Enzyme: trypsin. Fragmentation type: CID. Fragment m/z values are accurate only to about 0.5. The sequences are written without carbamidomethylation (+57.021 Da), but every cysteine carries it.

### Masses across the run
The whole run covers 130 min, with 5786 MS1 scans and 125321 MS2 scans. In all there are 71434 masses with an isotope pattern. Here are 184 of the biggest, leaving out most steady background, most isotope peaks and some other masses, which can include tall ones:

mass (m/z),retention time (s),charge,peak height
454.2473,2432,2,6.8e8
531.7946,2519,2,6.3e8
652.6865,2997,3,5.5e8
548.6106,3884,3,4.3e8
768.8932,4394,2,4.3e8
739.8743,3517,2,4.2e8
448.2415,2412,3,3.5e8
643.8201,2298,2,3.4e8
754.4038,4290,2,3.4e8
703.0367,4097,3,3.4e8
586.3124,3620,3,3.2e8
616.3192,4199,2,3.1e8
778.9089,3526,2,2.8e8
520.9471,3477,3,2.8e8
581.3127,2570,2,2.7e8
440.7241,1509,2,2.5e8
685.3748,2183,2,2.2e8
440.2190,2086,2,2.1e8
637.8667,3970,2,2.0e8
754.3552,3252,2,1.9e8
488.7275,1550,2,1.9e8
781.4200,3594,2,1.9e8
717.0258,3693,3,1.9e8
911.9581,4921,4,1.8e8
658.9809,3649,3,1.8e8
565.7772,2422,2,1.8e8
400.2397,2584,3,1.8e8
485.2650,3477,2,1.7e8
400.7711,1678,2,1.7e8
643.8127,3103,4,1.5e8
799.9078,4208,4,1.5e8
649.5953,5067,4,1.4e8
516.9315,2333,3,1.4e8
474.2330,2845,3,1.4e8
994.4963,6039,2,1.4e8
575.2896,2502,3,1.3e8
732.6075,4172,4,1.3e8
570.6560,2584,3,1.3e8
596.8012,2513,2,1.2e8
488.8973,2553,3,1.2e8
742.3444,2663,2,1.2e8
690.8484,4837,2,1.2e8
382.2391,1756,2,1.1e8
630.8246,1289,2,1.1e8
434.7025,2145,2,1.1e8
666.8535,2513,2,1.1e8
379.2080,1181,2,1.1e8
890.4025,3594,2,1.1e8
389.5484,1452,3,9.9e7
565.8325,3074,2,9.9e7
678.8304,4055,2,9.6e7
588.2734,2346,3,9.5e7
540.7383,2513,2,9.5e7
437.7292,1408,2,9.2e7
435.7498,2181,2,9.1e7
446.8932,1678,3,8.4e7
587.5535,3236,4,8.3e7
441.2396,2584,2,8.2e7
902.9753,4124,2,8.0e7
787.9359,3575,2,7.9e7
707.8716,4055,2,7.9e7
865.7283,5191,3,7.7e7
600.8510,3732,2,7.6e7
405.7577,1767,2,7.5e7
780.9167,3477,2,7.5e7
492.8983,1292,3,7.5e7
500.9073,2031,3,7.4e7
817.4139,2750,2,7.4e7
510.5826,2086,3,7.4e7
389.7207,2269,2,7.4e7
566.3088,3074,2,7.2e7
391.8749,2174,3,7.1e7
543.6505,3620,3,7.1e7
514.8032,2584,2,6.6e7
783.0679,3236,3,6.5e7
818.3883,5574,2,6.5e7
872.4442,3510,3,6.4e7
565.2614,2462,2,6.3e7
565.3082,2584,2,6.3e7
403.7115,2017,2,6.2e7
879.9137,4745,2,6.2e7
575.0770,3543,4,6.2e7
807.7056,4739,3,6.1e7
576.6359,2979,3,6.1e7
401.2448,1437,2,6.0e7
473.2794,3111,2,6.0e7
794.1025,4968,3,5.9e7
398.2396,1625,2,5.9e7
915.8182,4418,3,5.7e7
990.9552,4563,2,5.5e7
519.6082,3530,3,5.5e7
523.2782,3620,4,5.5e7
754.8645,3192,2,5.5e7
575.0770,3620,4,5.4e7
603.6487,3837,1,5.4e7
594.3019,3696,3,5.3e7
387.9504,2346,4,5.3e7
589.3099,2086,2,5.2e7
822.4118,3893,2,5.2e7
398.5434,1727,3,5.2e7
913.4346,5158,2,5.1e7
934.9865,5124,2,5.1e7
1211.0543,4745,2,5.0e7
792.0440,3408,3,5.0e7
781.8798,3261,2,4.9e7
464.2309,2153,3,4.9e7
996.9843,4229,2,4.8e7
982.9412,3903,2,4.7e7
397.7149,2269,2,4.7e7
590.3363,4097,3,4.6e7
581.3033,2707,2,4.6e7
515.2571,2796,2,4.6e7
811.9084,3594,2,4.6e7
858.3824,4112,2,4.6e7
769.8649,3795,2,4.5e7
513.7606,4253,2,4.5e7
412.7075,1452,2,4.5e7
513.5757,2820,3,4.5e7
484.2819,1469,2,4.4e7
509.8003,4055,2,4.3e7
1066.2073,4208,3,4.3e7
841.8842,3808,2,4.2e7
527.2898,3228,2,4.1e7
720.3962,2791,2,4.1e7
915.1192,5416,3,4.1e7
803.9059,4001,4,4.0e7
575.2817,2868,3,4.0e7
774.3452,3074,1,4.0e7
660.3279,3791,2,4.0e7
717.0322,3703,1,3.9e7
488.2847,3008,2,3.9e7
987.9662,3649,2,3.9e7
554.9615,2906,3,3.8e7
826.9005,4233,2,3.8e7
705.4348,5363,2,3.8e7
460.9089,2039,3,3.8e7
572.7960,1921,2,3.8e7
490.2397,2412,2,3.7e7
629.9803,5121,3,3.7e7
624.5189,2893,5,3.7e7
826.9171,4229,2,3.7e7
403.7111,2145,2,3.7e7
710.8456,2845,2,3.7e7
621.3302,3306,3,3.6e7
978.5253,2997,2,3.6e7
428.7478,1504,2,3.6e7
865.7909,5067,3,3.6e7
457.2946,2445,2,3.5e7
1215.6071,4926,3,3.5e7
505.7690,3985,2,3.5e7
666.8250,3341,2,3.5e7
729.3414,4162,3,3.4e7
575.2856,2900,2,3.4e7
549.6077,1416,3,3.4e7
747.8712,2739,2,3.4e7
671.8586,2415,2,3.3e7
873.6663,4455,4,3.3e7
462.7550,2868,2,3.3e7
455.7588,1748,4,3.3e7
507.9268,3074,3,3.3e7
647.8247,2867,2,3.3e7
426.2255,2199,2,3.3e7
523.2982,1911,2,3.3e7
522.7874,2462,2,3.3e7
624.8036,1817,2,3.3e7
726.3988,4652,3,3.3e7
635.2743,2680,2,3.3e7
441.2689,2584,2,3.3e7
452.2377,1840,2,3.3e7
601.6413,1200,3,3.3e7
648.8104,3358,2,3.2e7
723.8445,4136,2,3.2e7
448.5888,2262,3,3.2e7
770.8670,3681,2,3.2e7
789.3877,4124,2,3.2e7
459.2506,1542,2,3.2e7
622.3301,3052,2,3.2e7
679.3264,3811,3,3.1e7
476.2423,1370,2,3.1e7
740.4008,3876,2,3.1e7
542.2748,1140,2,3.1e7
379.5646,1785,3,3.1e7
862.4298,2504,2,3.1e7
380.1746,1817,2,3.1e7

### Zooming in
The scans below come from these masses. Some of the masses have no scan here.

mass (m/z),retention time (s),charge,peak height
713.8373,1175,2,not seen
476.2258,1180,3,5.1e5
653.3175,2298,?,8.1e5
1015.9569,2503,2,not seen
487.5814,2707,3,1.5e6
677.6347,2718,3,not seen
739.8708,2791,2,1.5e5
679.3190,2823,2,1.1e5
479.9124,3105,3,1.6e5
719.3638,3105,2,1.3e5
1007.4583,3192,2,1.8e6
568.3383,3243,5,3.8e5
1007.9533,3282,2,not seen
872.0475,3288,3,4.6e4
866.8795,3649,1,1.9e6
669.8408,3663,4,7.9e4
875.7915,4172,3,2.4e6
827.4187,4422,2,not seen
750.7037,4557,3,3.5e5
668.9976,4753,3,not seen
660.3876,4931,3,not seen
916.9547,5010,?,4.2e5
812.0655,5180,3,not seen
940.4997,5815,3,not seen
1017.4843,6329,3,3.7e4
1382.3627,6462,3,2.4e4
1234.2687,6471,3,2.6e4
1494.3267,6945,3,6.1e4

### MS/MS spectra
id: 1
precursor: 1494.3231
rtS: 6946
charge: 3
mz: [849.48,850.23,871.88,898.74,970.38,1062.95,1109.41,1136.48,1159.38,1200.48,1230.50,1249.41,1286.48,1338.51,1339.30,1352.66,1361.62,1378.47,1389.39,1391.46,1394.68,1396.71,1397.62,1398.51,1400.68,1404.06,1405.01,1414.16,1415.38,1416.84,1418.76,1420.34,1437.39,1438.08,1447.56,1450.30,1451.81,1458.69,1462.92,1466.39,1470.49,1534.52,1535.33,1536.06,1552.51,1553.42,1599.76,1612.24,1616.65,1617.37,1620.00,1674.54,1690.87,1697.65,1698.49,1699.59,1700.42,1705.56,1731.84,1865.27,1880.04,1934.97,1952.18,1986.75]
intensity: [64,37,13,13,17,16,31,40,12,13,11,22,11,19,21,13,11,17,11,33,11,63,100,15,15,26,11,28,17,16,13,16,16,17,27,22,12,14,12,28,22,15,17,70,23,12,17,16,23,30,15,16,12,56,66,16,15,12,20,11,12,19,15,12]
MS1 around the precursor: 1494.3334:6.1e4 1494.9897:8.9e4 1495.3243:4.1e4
Sequences that fit:
  (ac)-ADEEEYEEVIEYYTEETVYEEVPGETITEVYETTTTR	0.90
Identified fragments:
ion	m/z
y(15)++	849.48
y(8)+	970.38
y(19)++	1109.41
b(9)+	1136.48
y(20)++	1159.38
y(10)+	1200.48
b(10)+	1249.41
y(23)++	1338.51
b(11)+	1378.47
y(24)++	1389.39
y(12)-NH3+	1397.62
y(12)-NH3+ isotope	1398.51
y(25)++	1470.49
b(25)++	1534.52
y(26)++	1552.51
y(27)++	1616.65
y(15)+	1697.65
y(15)+ isotope	1698.49
b(32)++	1952.18

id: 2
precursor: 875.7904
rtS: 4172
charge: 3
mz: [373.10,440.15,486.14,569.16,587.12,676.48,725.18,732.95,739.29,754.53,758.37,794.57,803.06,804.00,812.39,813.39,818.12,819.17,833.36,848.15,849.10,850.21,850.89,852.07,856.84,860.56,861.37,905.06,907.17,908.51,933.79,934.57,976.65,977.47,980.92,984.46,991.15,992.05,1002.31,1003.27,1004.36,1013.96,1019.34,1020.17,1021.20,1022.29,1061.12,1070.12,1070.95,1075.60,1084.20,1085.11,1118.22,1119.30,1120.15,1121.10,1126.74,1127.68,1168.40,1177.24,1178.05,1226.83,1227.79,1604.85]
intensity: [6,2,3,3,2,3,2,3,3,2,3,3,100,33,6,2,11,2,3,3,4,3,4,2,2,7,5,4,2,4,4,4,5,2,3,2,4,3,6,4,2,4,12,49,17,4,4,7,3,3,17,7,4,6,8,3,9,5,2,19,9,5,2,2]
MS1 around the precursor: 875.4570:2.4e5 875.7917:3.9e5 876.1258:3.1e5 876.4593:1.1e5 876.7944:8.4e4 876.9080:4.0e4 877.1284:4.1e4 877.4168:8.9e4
Sequences that fit:
  ATVDAEGNFDPRPVETLNVIIPEK selected as M+1	0.90
Identified fragments:
ion	m/z
y(3)+	373.10
b(5)-H2O+	440.15
y(4)+	486.14
b(6)-H2O+	569.16
b(6)+	587.12
y(12)++	676.48
y(13)++	754.53
b(8)+	758.37
y(14)++	803.06
y(7)+	812.39
y(7)+ isotope	813.39
y(22)+++	818.12
y(15)++	860.56
y(8)-NH3+	908.51
y(17)++	991.15
b(10)-H2O+	1002.31
y(18)++	1019.34
b(20)++	1070.12
y(19)++	1084.20
b(21)++	1126.74
y(21)++	1177.24
y(22)++	1226.83
y(14)+	1604.85

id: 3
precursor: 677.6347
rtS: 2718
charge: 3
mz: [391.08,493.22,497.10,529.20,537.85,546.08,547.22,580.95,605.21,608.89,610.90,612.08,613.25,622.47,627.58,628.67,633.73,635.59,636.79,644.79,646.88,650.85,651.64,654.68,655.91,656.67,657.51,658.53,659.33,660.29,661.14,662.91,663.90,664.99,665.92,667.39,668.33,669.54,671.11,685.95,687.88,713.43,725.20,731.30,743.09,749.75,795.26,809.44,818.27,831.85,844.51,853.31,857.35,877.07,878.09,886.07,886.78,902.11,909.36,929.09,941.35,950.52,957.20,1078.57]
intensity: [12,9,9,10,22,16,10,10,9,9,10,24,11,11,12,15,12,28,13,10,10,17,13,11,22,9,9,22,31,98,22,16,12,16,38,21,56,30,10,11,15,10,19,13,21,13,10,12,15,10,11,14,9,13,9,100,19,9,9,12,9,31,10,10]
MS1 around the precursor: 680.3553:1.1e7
Sequences that fit:
  MEGDLNEM(ox)EIQLN(deam)HANR	0.70
  MEGDLNEM(ox)EIQLNHAN(deam)R	0.20
  MEGDLNEM(ox)EIQ(deam)LNHANR	0.05
Same sequence; the site is what is uncertain.
Identified fragments under the best match:
ion	m/z
y(4)+	497.10
b(5)+	546.08
y(5)+	612.08
y(5)+ isotope	613.25
b(6)+	660.29
b(6)+ isotope	661.14
y(6)+	725.20
y(7)+	853.31
y(14)++	857.35
y(15)++	886.07
y(16)++	950.52

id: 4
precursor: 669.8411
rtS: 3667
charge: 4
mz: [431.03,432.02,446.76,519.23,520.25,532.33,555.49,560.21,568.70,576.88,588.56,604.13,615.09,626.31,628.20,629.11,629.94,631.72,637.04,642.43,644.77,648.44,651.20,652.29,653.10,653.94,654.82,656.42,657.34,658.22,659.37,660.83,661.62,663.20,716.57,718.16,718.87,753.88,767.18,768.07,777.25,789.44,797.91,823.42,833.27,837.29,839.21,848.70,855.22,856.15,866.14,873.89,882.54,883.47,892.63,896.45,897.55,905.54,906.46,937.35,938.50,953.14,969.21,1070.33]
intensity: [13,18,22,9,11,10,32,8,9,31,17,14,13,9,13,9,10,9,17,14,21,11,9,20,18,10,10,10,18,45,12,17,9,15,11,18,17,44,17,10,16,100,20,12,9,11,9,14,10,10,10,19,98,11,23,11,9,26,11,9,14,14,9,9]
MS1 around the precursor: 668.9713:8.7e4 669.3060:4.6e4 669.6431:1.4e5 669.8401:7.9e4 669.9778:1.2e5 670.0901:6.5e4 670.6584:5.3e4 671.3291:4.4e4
Sequences that fit: no reliable match

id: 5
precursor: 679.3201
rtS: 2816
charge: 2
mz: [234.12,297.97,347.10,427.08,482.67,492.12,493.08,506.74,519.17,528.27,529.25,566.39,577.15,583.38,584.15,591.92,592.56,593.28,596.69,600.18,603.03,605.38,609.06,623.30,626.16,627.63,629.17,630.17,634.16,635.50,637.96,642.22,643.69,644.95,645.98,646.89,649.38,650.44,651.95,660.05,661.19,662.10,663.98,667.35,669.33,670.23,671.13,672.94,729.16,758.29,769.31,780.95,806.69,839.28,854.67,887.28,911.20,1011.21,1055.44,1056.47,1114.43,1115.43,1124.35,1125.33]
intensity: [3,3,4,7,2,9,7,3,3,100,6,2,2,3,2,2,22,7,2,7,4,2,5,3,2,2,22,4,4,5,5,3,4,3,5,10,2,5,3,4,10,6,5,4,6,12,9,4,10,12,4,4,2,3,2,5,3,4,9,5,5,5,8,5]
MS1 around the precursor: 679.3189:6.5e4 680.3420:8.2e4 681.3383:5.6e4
Sequences that fit:
  (ac)-MEPAEEPGQISK	0.99
Identified fragments:
ion	m/z
y(2)+	234.12
y(3)+	347.10
y(10)++	528.27
y(11)++	592.56
b(5)+	600.18
y(6)+	629.17
y(6)+ isotope	630.17
precursor-H2O++	670.23
b(6)+	729.16
y(7)+	758.29
y(8)+	887.28
y(10)+	1055.44
y(10)+ isotope	1056.47
b(10)+	1124.35
b(10)+ isotope	1125.33

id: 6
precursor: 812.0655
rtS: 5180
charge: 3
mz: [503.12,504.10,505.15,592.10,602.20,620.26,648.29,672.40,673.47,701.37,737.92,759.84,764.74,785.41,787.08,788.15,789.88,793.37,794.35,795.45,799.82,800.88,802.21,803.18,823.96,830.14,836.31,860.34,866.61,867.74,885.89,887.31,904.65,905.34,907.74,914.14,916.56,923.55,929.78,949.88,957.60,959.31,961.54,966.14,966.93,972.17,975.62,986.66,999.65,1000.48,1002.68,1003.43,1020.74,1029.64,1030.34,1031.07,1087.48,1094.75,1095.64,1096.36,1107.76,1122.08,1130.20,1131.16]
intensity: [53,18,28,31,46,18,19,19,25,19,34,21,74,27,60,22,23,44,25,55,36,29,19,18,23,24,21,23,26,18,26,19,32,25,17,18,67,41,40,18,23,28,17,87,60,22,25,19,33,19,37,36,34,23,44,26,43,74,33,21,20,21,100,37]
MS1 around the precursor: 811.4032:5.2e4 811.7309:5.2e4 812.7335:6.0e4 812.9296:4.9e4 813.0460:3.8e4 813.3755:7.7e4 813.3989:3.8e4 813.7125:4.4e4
Sequences that fit:
  KLETDISQ(deam)IQGEMEDIVQEAR selected as M+1	0.45
  KLETDISQIQ(deam)GEMEDIVQEAR selected as M+1	0.45
Identified fragments under the best match:
ion	m/z
y(4)+	503.12
y(4)+ isotope	504.10
y(5)+	602.20
b(12)++	672.40
b(13)++	737.92
b(14)++	802.21
y(14)++	823.96
y(7)+	830.14
b(16)++	916.56
y(8)+	959.31
b(17)++	966.14
b(18)++	1030.34
b(19)++	1094.75
y(19)++	1096.36
b(20)++	1130.20

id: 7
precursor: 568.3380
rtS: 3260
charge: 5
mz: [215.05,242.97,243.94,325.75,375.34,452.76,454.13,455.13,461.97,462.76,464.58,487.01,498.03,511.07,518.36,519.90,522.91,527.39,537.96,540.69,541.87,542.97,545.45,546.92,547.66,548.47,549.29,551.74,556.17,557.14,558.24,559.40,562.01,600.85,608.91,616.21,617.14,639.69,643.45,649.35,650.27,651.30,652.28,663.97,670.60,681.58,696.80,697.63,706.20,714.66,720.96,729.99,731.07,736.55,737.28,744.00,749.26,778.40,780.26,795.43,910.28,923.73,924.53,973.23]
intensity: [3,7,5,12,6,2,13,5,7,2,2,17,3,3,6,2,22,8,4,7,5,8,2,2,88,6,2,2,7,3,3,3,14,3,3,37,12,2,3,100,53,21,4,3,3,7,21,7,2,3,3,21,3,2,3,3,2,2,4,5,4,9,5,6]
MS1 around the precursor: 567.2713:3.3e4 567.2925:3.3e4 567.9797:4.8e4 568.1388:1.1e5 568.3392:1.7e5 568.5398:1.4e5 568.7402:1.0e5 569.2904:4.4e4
Sequences that fit:
  IEPPPKVPEPPKKPVPEEVVPVPIPK selected as M+1	0.25
  none of these	0.75
Identified fragments:
ion	m/z
a(2)+	215.05
b(2)+	242.97
y(6)++	325.75
y(4)+	454.13
y(4)+ isotope	455.13
b(10)++	542.97
b(19)+++	696.80
b(20)+++	729.99
y(7)+	749.26

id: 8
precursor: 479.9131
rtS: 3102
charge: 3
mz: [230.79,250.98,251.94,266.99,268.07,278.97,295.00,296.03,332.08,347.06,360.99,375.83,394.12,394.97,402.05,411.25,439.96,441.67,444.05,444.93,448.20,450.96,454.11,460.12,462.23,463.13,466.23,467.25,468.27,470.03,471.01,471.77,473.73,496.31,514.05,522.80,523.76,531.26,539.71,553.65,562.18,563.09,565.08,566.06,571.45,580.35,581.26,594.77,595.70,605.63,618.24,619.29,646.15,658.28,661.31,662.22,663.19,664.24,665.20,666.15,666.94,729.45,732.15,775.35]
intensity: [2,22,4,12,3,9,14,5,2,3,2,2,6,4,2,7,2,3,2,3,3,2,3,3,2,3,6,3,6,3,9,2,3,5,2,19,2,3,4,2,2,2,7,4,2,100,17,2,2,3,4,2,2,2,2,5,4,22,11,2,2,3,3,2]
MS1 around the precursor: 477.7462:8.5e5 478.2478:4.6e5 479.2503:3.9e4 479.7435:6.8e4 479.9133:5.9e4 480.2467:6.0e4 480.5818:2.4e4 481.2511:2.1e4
Sequences that fit:
  DYDLREDAISIK	0.99
Identified fragments:
ion	m/z
a(2)+	250.98
b(2)+	278.97
y(3)+	347.06
b(3)+	394.12
y(4)+	460.12
y(8)++	466.23
y(9)++	522.80
y(5)+	531.26
y(10)++	580.35

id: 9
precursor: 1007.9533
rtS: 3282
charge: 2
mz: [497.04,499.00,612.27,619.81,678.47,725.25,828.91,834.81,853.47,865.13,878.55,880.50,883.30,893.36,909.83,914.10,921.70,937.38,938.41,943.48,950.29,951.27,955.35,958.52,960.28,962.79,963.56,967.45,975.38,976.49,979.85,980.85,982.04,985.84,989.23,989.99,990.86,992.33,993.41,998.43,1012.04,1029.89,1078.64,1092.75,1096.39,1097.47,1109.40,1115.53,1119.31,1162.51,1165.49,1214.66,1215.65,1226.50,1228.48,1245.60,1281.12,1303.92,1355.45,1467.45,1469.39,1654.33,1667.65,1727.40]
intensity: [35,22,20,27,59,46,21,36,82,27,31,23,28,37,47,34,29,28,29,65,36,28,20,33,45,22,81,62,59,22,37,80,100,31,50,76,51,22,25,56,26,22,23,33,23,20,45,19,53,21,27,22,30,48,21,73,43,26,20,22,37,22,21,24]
Sequences that fit:
  MEGDLNEMEIQLN(deam)HANR	0.60
  MEGDLNEMEIQLNHAN(deam)R	0.10
  none of these	0.30
Same sequence; the site is what is uncertain.
Identified fragments under the best match:
ion	m/z
y(4)+	497.04
y(5)+	612.27
y(11)++	678.47
y(6)+	725.25
y(7)+	853.47
b(10)+	1162.51
y(10)+	1226.50
y(11)+	1355.45
y(12)+	1469.39

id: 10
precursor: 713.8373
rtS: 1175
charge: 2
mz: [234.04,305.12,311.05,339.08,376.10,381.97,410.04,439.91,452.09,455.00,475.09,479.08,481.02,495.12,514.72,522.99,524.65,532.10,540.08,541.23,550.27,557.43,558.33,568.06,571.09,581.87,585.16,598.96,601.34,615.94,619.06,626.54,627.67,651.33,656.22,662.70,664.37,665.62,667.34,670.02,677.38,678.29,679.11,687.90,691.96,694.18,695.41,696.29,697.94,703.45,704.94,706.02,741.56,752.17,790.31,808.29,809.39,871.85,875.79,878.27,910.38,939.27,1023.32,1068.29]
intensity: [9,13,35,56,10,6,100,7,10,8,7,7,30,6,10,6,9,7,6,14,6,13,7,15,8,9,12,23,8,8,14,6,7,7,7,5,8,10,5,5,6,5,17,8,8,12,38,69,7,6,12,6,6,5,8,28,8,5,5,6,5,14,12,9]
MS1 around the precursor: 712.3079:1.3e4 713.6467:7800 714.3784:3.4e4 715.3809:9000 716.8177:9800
Sequences that fit:
  DDKEMPAVHEQK	0.99
Identified fragments:
ion	m/z
y(4)+	541.23
y(10)++	598.96
b(5)+	619.06
y(11)++	656.22
y(6)-NH3+	694.18
precursor-H2O++	704.94
y(7)-H2O+	790.31
y(7)+	808.29
y(7)+ isotope	809.39
y(8)+	939.27
b(9)+	1023.32
y(9)+	1068.29

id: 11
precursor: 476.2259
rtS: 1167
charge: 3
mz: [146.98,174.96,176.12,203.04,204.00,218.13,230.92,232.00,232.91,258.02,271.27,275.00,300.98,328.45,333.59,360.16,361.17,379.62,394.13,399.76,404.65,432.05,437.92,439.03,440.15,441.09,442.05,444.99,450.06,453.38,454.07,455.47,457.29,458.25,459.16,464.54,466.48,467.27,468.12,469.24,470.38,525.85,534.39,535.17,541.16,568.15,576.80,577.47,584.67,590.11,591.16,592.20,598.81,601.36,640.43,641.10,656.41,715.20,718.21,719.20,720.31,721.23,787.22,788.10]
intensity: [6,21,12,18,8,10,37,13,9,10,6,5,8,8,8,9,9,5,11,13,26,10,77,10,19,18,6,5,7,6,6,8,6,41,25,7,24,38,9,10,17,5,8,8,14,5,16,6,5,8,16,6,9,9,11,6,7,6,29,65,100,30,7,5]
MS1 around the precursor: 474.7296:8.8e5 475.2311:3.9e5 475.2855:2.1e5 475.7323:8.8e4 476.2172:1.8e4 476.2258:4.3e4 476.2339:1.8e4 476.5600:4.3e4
Same neutral mass as scan 10, in a different charge state and at about the same time. Shared peaks include scan 10's y(4)+, y(10)++ and y(11)++.
Sequences that fit:
  DDKEMPAVHEQK	0.99
Identified fragments:
ion	m/z
y(1)+	146.98
b(2)+	230.92
y(4)++	271.27
b(7)++	394.13
y(10)+++	399.76
y(7)++	404.65
y(11)+++	437.92
y(4)+	541.16
b(10)++	576.80
y(10)++	598.81
y(5)+	640.43
y(11)++	656.41
b(7)+	787.22

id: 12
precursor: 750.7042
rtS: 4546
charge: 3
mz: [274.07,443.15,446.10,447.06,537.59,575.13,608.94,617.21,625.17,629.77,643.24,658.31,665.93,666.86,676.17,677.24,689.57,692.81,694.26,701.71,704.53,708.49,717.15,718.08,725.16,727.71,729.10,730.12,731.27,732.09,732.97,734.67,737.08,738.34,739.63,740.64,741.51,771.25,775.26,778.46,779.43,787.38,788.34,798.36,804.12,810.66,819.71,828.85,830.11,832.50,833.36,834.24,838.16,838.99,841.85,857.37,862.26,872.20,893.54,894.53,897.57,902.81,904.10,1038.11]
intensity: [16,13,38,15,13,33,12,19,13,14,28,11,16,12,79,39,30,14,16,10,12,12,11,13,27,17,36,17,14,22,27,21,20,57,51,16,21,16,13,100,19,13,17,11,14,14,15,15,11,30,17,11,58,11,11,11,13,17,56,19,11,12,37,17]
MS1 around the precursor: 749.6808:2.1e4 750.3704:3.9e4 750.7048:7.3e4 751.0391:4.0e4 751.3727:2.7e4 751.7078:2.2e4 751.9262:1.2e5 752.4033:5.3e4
Sequences that fit:
  N(deam)DVITVQTPAFAESVTEGDVR selected as M+1	0.90
Identified fragments:
ion	m/z
y(2)+	274.07
b(4)+	443.15
y(4)+	446.10
y(4)+ isotope	447.06
y(5)+	575.13
b(6)-H2O+	625.17
b(12)++	629.77
b(6)+	643.24
y(6)+	676.17
y(6)+ isotope	677.24
y(13)++	689.57
b(13)++	694.26
b(14)++	738.34
y(14)++	739.63
b(7)+	771.25
y(7)+	775.26
b(15)-H2O++	778.46
b(15)++	787.38
y(15)++	804.12
b(16)++	838.16
y(8)+	862.26
b(8)+	872.20
b(17)-H2O++	893.54
y(17)++	904.10
b(20)++	1038.11

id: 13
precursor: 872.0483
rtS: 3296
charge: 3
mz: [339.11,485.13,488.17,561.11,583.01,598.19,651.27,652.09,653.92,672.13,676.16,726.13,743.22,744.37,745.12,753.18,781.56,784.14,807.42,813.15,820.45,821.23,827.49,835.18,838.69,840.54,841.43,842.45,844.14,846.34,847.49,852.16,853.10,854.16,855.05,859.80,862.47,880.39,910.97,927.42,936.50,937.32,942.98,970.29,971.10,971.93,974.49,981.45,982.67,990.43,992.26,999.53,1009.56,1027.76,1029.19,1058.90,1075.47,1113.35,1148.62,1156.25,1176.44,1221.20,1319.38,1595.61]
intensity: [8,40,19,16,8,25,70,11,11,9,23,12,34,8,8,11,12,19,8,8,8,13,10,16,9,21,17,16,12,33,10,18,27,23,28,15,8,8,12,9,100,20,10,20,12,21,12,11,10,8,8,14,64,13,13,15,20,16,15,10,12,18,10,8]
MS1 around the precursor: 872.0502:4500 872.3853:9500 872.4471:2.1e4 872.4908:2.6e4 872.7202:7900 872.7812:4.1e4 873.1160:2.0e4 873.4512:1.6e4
Sequences that fit:
  EEAAEAAAPASQN(deam)GDDLENLEDPEK	0.50
  EEAAEAAAPASQ(deam)NGDDLENLEDPEK	0.15
  EEAAEAAAPASQNGDDLEN(deam)LEDPEK	0.10
  none of these	0.25
Same sequence; the site is what is uncertain.
Identified fragments under the best match:
ion	m/z
y(4)+	488.17
b(6)-H2O+	583.01
b(7)+	672.13
b(8)+	743.22
b(8)+ isotope	744.37
y(13)++	745.12
b(17)++	821.23
y(7)+ or y(15)-NH3++	844.14
y(15)++	852.16
y(17)++	936.50
b(19)++	942.98
y(18)++	971.93
b(20)-H2O++	990.43
b(20)++	999.53

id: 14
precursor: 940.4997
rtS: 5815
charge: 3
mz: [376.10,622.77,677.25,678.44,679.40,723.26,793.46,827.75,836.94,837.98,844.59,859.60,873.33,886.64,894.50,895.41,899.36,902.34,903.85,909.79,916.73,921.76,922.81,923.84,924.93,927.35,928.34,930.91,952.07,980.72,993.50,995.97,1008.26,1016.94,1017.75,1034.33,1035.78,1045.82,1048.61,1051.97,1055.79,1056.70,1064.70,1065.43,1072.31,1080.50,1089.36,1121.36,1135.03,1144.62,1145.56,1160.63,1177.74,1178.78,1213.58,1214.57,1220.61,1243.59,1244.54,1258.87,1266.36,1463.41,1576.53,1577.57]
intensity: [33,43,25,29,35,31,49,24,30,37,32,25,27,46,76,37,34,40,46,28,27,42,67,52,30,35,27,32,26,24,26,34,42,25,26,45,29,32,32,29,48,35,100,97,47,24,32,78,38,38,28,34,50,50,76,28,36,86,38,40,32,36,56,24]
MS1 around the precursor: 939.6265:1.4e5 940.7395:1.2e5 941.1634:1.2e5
Sequences that fit:
  NPTLFIFAENDTVIPLEQ(deam)VSTLTQK	0.30
  N(deam)PTLFIFAENDTVIPLEQVSTLTQK	0.25
  NPTLFIFAENDTVIPLEQVSTLTQK selected as M+1	0.10
  none of these	0.35
Identified fragments under the best match:
ion	m/z
y(3)+	376.10
y(6)+	677.25
y(12)++	679.40
y(15)++ or b(15)++	836.94
y(9)+	1034.33
b(19)++	1072.31

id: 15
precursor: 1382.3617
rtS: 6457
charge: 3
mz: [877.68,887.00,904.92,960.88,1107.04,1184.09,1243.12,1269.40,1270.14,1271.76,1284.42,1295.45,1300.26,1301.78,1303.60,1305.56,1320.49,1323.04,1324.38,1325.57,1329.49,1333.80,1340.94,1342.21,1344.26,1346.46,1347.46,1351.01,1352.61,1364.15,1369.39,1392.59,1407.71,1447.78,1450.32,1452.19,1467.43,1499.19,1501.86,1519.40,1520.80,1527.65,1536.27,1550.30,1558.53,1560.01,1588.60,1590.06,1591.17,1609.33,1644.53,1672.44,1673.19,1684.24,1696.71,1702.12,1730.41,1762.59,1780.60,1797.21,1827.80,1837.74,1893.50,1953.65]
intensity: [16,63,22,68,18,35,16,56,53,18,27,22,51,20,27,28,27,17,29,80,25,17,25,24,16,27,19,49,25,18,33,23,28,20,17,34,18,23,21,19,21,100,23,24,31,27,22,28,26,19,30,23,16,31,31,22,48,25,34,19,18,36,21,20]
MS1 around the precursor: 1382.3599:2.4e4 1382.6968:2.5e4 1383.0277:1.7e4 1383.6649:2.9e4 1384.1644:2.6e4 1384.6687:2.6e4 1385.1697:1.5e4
Sequences that fit:
  NPFLITDEVVDYISGGGFSNVFPRPPYQEEAVAQFLK selected as M+1	0.15
  NPFLITDEVVDYISGGGFSN(deam)VFPRPPYQEEAVAQFLK	0.05
  NPFLITDEVVDYISGGGFSNVFPRPPYQEEAVAQ(deam)FLK	0.05
  N(deam)PFLITDEVVDYISGGGFSNVFPRPPYQEEAVAQFLK	0.05
  none of these	0.70
Identified fragments under the best match:
ion	m/z
y(15)++	887.00
y(20)++	1184.09
y(23)++	1269.40
y(11)+	1325.57
y(36)+++	1344.26
y(13)-H2O+ or b(13)-H2O+	1501.86
y(28)++	1558.53
y(30)++	1672.44
y(32)++	1780.60
y(34)++	1893.50

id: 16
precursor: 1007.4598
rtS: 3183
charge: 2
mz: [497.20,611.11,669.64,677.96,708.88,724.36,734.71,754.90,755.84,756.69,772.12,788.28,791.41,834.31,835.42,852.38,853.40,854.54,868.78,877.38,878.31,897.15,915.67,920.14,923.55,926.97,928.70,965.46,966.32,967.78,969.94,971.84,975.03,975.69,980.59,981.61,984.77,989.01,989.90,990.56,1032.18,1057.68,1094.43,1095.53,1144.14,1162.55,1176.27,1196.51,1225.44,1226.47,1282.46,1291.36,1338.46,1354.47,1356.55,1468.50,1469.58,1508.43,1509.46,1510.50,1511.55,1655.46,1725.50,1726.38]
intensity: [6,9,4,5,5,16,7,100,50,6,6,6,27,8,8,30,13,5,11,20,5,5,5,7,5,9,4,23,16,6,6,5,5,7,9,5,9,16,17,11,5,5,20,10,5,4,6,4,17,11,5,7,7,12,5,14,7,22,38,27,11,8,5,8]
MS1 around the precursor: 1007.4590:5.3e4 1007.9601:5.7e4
Sequences that fit:
  MEGDLNEMEIQLNHANR	0.99
Identified fragments:
ion	m/z
y(4)+	497.20
y(5)+	611.11
y(11)++	677.96
y(6)+	724.36
y(12)++	734.71
b(7)-NH3+	772.12
y(13)++	791.41
y(7)-H2O+	834.31
y(7)-NH3+	835.42
y(7)+	852.38
y(7)+ isotope	853.40
y(15)++	877.38
b(8)+	920.14
y(8)+	965.46
y(8)+ isotope	966.32
b(9)-NH3+	1032.18
y(9)+	1094.43
y(9)+ isotope	1095.53
b(10)+	1162.55
y(10)+	1225.44
y(10)+ isotope	1226.47
y(11)+	1354.47
y(12)+	1468.50
y(12)+ isotope	1469.58
b(15)+	1725.50

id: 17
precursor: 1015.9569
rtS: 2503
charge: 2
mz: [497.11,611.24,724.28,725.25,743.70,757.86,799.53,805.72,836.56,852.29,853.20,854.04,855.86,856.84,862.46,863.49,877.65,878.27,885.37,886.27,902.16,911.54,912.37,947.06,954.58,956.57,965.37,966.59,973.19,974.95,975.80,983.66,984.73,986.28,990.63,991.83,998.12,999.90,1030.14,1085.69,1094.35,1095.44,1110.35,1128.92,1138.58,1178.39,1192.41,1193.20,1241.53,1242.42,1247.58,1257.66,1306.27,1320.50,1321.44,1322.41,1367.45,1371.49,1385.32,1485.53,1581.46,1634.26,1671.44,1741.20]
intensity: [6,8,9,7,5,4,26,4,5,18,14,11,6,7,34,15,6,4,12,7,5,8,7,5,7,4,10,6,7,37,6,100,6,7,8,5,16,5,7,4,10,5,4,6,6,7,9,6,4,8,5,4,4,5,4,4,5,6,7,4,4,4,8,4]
Sequences that fit:
  MEGDLNEM(ox)EIQLNHANR selected as M+1	0.90
Identified fragments:
ion	m/z
y(4)+	497.11
y(5)+	611.24
y(6)+	724.28
y(13)++	799.53
y(7)+	852.29
y(14)++	856.84
b(15)-H2O++	862.46
y(15)++	885.37
y(8)+	965.37
y(9)+	1094.35
y(9)+ isotope	1095.44
b(10)+	1178.39
y(10)+	1241.53
b(11)+	1306.27

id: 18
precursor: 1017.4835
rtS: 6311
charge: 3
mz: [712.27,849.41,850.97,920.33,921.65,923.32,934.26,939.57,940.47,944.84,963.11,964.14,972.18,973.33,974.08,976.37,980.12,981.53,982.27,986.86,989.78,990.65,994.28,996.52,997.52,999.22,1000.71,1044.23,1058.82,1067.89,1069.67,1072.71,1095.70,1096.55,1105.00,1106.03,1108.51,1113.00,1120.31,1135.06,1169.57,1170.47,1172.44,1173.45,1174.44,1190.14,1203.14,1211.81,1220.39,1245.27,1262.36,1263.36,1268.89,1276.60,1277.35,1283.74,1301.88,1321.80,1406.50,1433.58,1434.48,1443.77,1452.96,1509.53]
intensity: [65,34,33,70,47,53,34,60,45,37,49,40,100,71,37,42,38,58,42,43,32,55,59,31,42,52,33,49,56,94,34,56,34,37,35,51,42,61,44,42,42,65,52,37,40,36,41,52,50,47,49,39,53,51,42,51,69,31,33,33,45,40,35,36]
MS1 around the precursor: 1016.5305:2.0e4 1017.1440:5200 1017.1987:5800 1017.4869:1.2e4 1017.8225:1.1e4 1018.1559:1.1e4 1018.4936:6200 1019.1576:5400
Sequences that fit:
  NEELDAMMKEASGPINFTVFLTMFGEK selected as M+1	0.45
  none of these	0.55
Identified fragments:
ion	m/z
y(6)+	712.27
y(15)++	850.97
b(8)+	934.26
b(17)++	939.57
y(8)+	972.18
y(8)+ isotope	973.33
b(18)++	989.78
y(18)++	994.28
b(20)++	1113.00
b(21)++	1169.57
y(10)+	1172.44
y(10)+ isotope	1173.45
b(11)+	1262.36
b(11)+ isotope	1263.36
b(13)+	1406.50
y(12)+	1433.58

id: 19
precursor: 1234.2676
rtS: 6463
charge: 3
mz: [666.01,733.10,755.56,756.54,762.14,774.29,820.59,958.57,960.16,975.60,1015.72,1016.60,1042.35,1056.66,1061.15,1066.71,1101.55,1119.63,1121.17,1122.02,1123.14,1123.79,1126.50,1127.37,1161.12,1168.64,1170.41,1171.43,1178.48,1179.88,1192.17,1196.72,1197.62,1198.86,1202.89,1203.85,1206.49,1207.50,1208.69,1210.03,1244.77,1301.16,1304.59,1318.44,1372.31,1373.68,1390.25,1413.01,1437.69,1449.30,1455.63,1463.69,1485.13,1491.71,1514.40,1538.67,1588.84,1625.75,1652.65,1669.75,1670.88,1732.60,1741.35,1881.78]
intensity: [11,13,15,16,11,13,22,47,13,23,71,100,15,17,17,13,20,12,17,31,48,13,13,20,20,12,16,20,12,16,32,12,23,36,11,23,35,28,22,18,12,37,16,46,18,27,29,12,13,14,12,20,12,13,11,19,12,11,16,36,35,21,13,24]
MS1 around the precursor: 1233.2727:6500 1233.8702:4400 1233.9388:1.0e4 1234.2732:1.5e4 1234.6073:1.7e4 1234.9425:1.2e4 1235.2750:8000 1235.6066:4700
Sequences that fit:
  TLPYLVSNVIELLDVDPNDQEEDGANIDLDSQR selected as M+1	0.55
  none of these	0.45
Identified fragments:
ion	m/z
y(6)+	733.10
b(7)+	774.29
y(17)++	958.57
y(8)+	960.16
y(18)++	1015.72
y(20)++	1123.14
y(21)++	1179.88
b(13)-H2O+	1437.69
b(13)+	1455.63
y(26)++	1463.69
b(15)+	1669.75
b(15)+ isotope	1670.88
b(17)+	1881.78

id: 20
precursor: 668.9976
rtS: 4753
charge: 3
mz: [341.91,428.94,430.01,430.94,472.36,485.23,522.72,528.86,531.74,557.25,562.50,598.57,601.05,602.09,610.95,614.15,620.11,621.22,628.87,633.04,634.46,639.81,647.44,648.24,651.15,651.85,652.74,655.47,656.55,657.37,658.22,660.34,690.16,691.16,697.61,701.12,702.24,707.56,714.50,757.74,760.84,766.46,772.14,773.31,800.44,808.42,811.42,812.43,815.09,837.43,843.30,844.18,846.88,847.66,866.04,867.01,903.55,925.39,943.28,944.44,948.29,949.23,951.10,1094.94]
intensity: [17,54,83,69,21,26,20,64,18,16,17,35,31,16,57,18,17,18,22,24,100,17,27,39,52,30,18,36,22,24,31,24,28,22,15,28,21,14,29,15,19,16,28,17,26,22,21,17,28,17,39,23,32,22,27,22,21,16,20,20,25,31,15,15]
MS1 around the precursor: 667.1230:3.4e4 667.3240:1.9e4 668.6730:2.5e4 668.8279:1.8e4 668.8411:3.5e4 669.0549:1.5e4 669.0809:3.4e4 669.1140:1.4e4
Sequences that fit:
  TNATITELVIGN(deam)EYYFR	0.35
  none of these	0.65
Identified fragments:
ion	m/z
b(9)++	472.36
y(3)+	485.23
b(10)++	528.86
y(8)++	531.74
b(11)++	557.25
y(4)+	648.24
b(14)++	760.84
y(7)+	949.23

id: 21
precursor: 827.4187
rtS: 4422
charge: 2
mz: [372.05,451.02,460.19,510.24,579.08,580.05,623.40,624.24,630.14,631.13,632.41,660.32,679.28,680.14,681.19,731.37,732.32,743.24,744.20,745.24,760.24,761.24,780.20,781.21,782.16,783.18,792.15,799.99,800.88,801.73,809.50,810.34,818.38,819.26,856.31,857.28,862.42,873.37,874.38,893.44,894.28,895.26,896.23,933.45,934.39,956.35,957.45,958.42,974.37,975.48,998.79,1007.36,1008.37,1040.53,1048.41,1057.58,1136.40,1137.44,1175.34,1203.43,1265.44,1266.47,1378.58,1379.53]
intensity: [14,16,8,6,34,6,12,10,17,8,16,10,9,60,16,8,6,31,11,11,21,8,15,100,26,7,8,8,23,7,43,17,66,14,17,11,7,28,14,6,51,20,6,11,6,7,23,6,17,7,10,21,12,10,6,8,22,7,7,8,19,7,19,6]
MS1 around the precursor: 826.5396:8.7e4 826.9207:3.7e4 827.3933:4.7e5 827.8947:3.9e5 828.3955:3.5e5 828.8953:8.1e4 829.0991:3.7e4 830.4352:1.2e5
Sequences that fit:
  KFLEELLTTQ(deam)CDR	0.70
  none of these	0.30
Identified fragments:
ion	m/z
b(3)-NH3+	372.05
y(4)+	579.08
y(4)+ isotope	580.05
b(5)-NH3+	630.14
b(5)-NH3+ isotope	631.13
y(5)+	680.14
y(5)+ isotope	681.19
b(6)-NH3+	743.24
b(6)-NH3+ isotope	744.20
b(6)+	760.24
b(6)+ isotope	761.24
y(6)+	781.21
y(6)+ isotope	782.16
precursor-H2O++	818.38
b(7)-NH3+	856.31
b(7)-NH3+ isotope	857.28
b(7)+	873.37
b(7)+ isotope	874.38
y(7)+	894.28
y(7)+ isotope	895.26
b(8)-H2O+	956.35
b(8)-NH3+	957.45
b(8)-NH3+ isotope	958.42
b(8)+	974.37
b(8)+ isotope	975.48
y(8)+	1007.36
y(8)+ isotope	1008.37
y(9)+	1136.40
y(9)+ isotope	1137.44
y(10)+	1265.44
y(10)+ isotope	1266.47
y(11)+	1378.58
y(11)+ isotope	1379.53

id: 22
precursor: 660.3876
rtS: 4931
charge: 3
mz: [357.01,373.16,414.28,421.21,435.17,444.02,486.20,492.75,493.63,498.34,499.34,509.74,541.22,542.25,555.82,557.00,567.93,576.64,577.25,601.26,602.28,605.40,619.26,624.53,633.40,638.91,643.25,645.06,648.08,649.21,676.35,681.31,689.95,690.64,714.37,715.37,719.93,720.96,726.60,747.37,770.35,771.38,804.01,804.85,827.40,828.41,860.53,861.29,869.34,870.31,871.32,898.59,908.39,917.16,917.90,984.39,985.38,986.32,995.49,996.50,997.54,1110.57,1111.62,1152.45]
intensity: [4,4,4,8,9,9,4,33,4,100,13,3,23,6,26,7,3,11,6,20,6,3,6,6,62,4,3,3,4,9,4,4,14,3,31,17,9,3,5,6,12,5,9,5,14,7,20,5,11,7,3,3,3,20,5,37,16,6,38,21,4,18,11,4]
Sequences that fit:
  KEVALDNVDPAILDLIIK	0.99
Identified fragments:
ion	m/z
b(3)+	357.01
y(3)+	373.16
y(7)++	414.28
b(8)++	435.17
y(4)+	486.20
b(9)++	492.75
y(9)++	498.34
b(5)+ or b(10)++	541.22
y(10)++	555.82
b(11)++	576.64
y(5)+	601.26
y(5)+ isotope	602.28
y(11)++	605.40
b(12)++	633.40
b(13)++	689.95
y(6)+	714.37
y(6)+ isotope	715.37
y(13)++	719.93
b(14)++	747.37
b(7)+	770.35
b(7)+ isotope	771.38
b(15)++	804.01
y(7)+	827.40
y(7)+ isotope	828.41
b(16)++	860.53
b(8)+	869.34
b(8)+ isotope	870.31
y(8)+	898.59
b(17)++ or y(17)-H2O++	917.16
b(9)+	984.39
b(9)+ isotope	985.38
y(9)+	995.49
y(9)+ isotope	996.50
y(10)+	1110.57
y(10)+ isotope	1111.62
b(11)+	1152.45

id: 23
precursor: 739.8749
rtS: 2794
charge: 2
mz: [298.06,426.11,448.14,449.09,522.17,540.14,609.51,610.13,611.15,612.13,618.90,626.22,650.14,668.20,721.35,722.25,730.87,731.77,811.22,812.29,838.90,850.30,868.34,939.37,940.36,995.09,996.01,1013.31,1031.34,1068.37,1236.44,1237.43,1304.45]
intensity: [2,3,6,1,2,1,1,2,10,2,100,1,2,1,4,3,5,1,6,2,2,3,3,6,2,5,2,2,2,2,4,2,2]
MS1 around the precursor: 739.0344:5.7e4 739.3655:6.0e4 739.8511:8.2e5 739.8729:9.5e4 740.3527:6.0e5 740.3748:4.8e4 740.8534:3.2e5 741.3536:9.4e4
Sequences that fit:
  ELPAKQ(deam)AEYCIR	0.50
  none of these	0.50
Identified fragments:
ion	m/z
y(3)+	448.14
y(3)+ isotope	449.09
b(5)-NH3+	522.17
y(4)+	611.15
y(4)+ isotope	612.13
y(10)++	618.90
b(6)+	668.20
b(7)-H2O+	721.35
precursor-H2O++	730.87
y(6)+	811.22
y(6)+ isotope	812.29
b(8)-H2O+	850.30
b(8)+	868.34
b(9)-H2O+	1013.31
b(9)+	1031.34
y(10)+	1236.44
y(10)+ isotope	1237.43
b(11)+	1304.45

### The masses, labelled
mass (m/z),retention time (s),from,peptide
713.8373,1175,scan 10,DDKEMPAVHEQK
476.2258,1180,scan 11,DDKEMPAVHEQK
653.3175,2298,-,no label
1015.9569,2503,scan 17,MEGDLNEM(ox)EIQLNHANR selected as M+1
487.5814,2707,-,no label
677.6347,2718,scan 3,MEGDLNEM(ox)EIQLN(deam)HANR (site uncertain)
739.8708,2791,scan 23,ELPAKQ(deam)AEYCIR (uncertain)
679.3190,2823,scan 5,(ac)-MEPAEEPGQISK
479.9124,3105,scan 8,DYDLREDAISIK
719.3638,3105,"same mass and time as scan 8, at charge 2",DYDLREDAISIK
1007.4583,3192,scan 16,MEGDLNEMEIQLNHANR
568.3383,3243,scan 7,IEPPPKVPEPPKKPVPEEVVPVPIPK selected as M+1 (only a guess)
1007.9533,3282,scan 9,MEGDLNEMEIQLN(deam)HANR (uncertain)
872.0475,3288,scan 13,EEAAEAAAPASQN(deam)GDDLENLEDPEK (uncertain)
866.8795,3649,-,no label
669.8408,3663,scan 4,no label
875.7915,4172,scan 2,ATVDAEGNFDPRPVETLNVIIPEK selected as M+1
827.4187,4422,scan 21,KFLEELLTTQ(deam)CDR (uncertain)
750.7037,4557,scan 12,N(deam)DVITVQTPAFAESVTEGDVR selected as M+1
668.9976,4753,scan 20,TNATITELVIGN(deam)EYYFR (only a guess)
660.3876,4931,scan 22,KEVALDNVDPAILDLIIK
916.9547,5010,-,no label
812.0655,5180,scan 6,KLETDISQ(deam)IQGEMEDIVQEAR selected as M+1 (uncertain)
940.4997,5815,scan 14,NPTLFIFAENDTVIPLEQ(deam)VSTLTQK (only a guess)
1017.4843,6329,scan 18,NEELDAMMKEASGPINFTVFLTMFGEK selected as M+1 (only a guess)
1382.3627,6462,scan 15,NPFLITDEVVDYISGGGFSNVFPRPPYQEEAVAQFLK selected as M+1 (only a guess)
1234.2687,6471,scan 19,TLPYLVSNVIELLDVDPNDQEEDGANIDLDSQR selected as M+1 (uncertain)
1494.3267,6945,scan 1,(ac)-ADEEEYEEVIEYYTEETVYEEVPGETITEVYETTTTR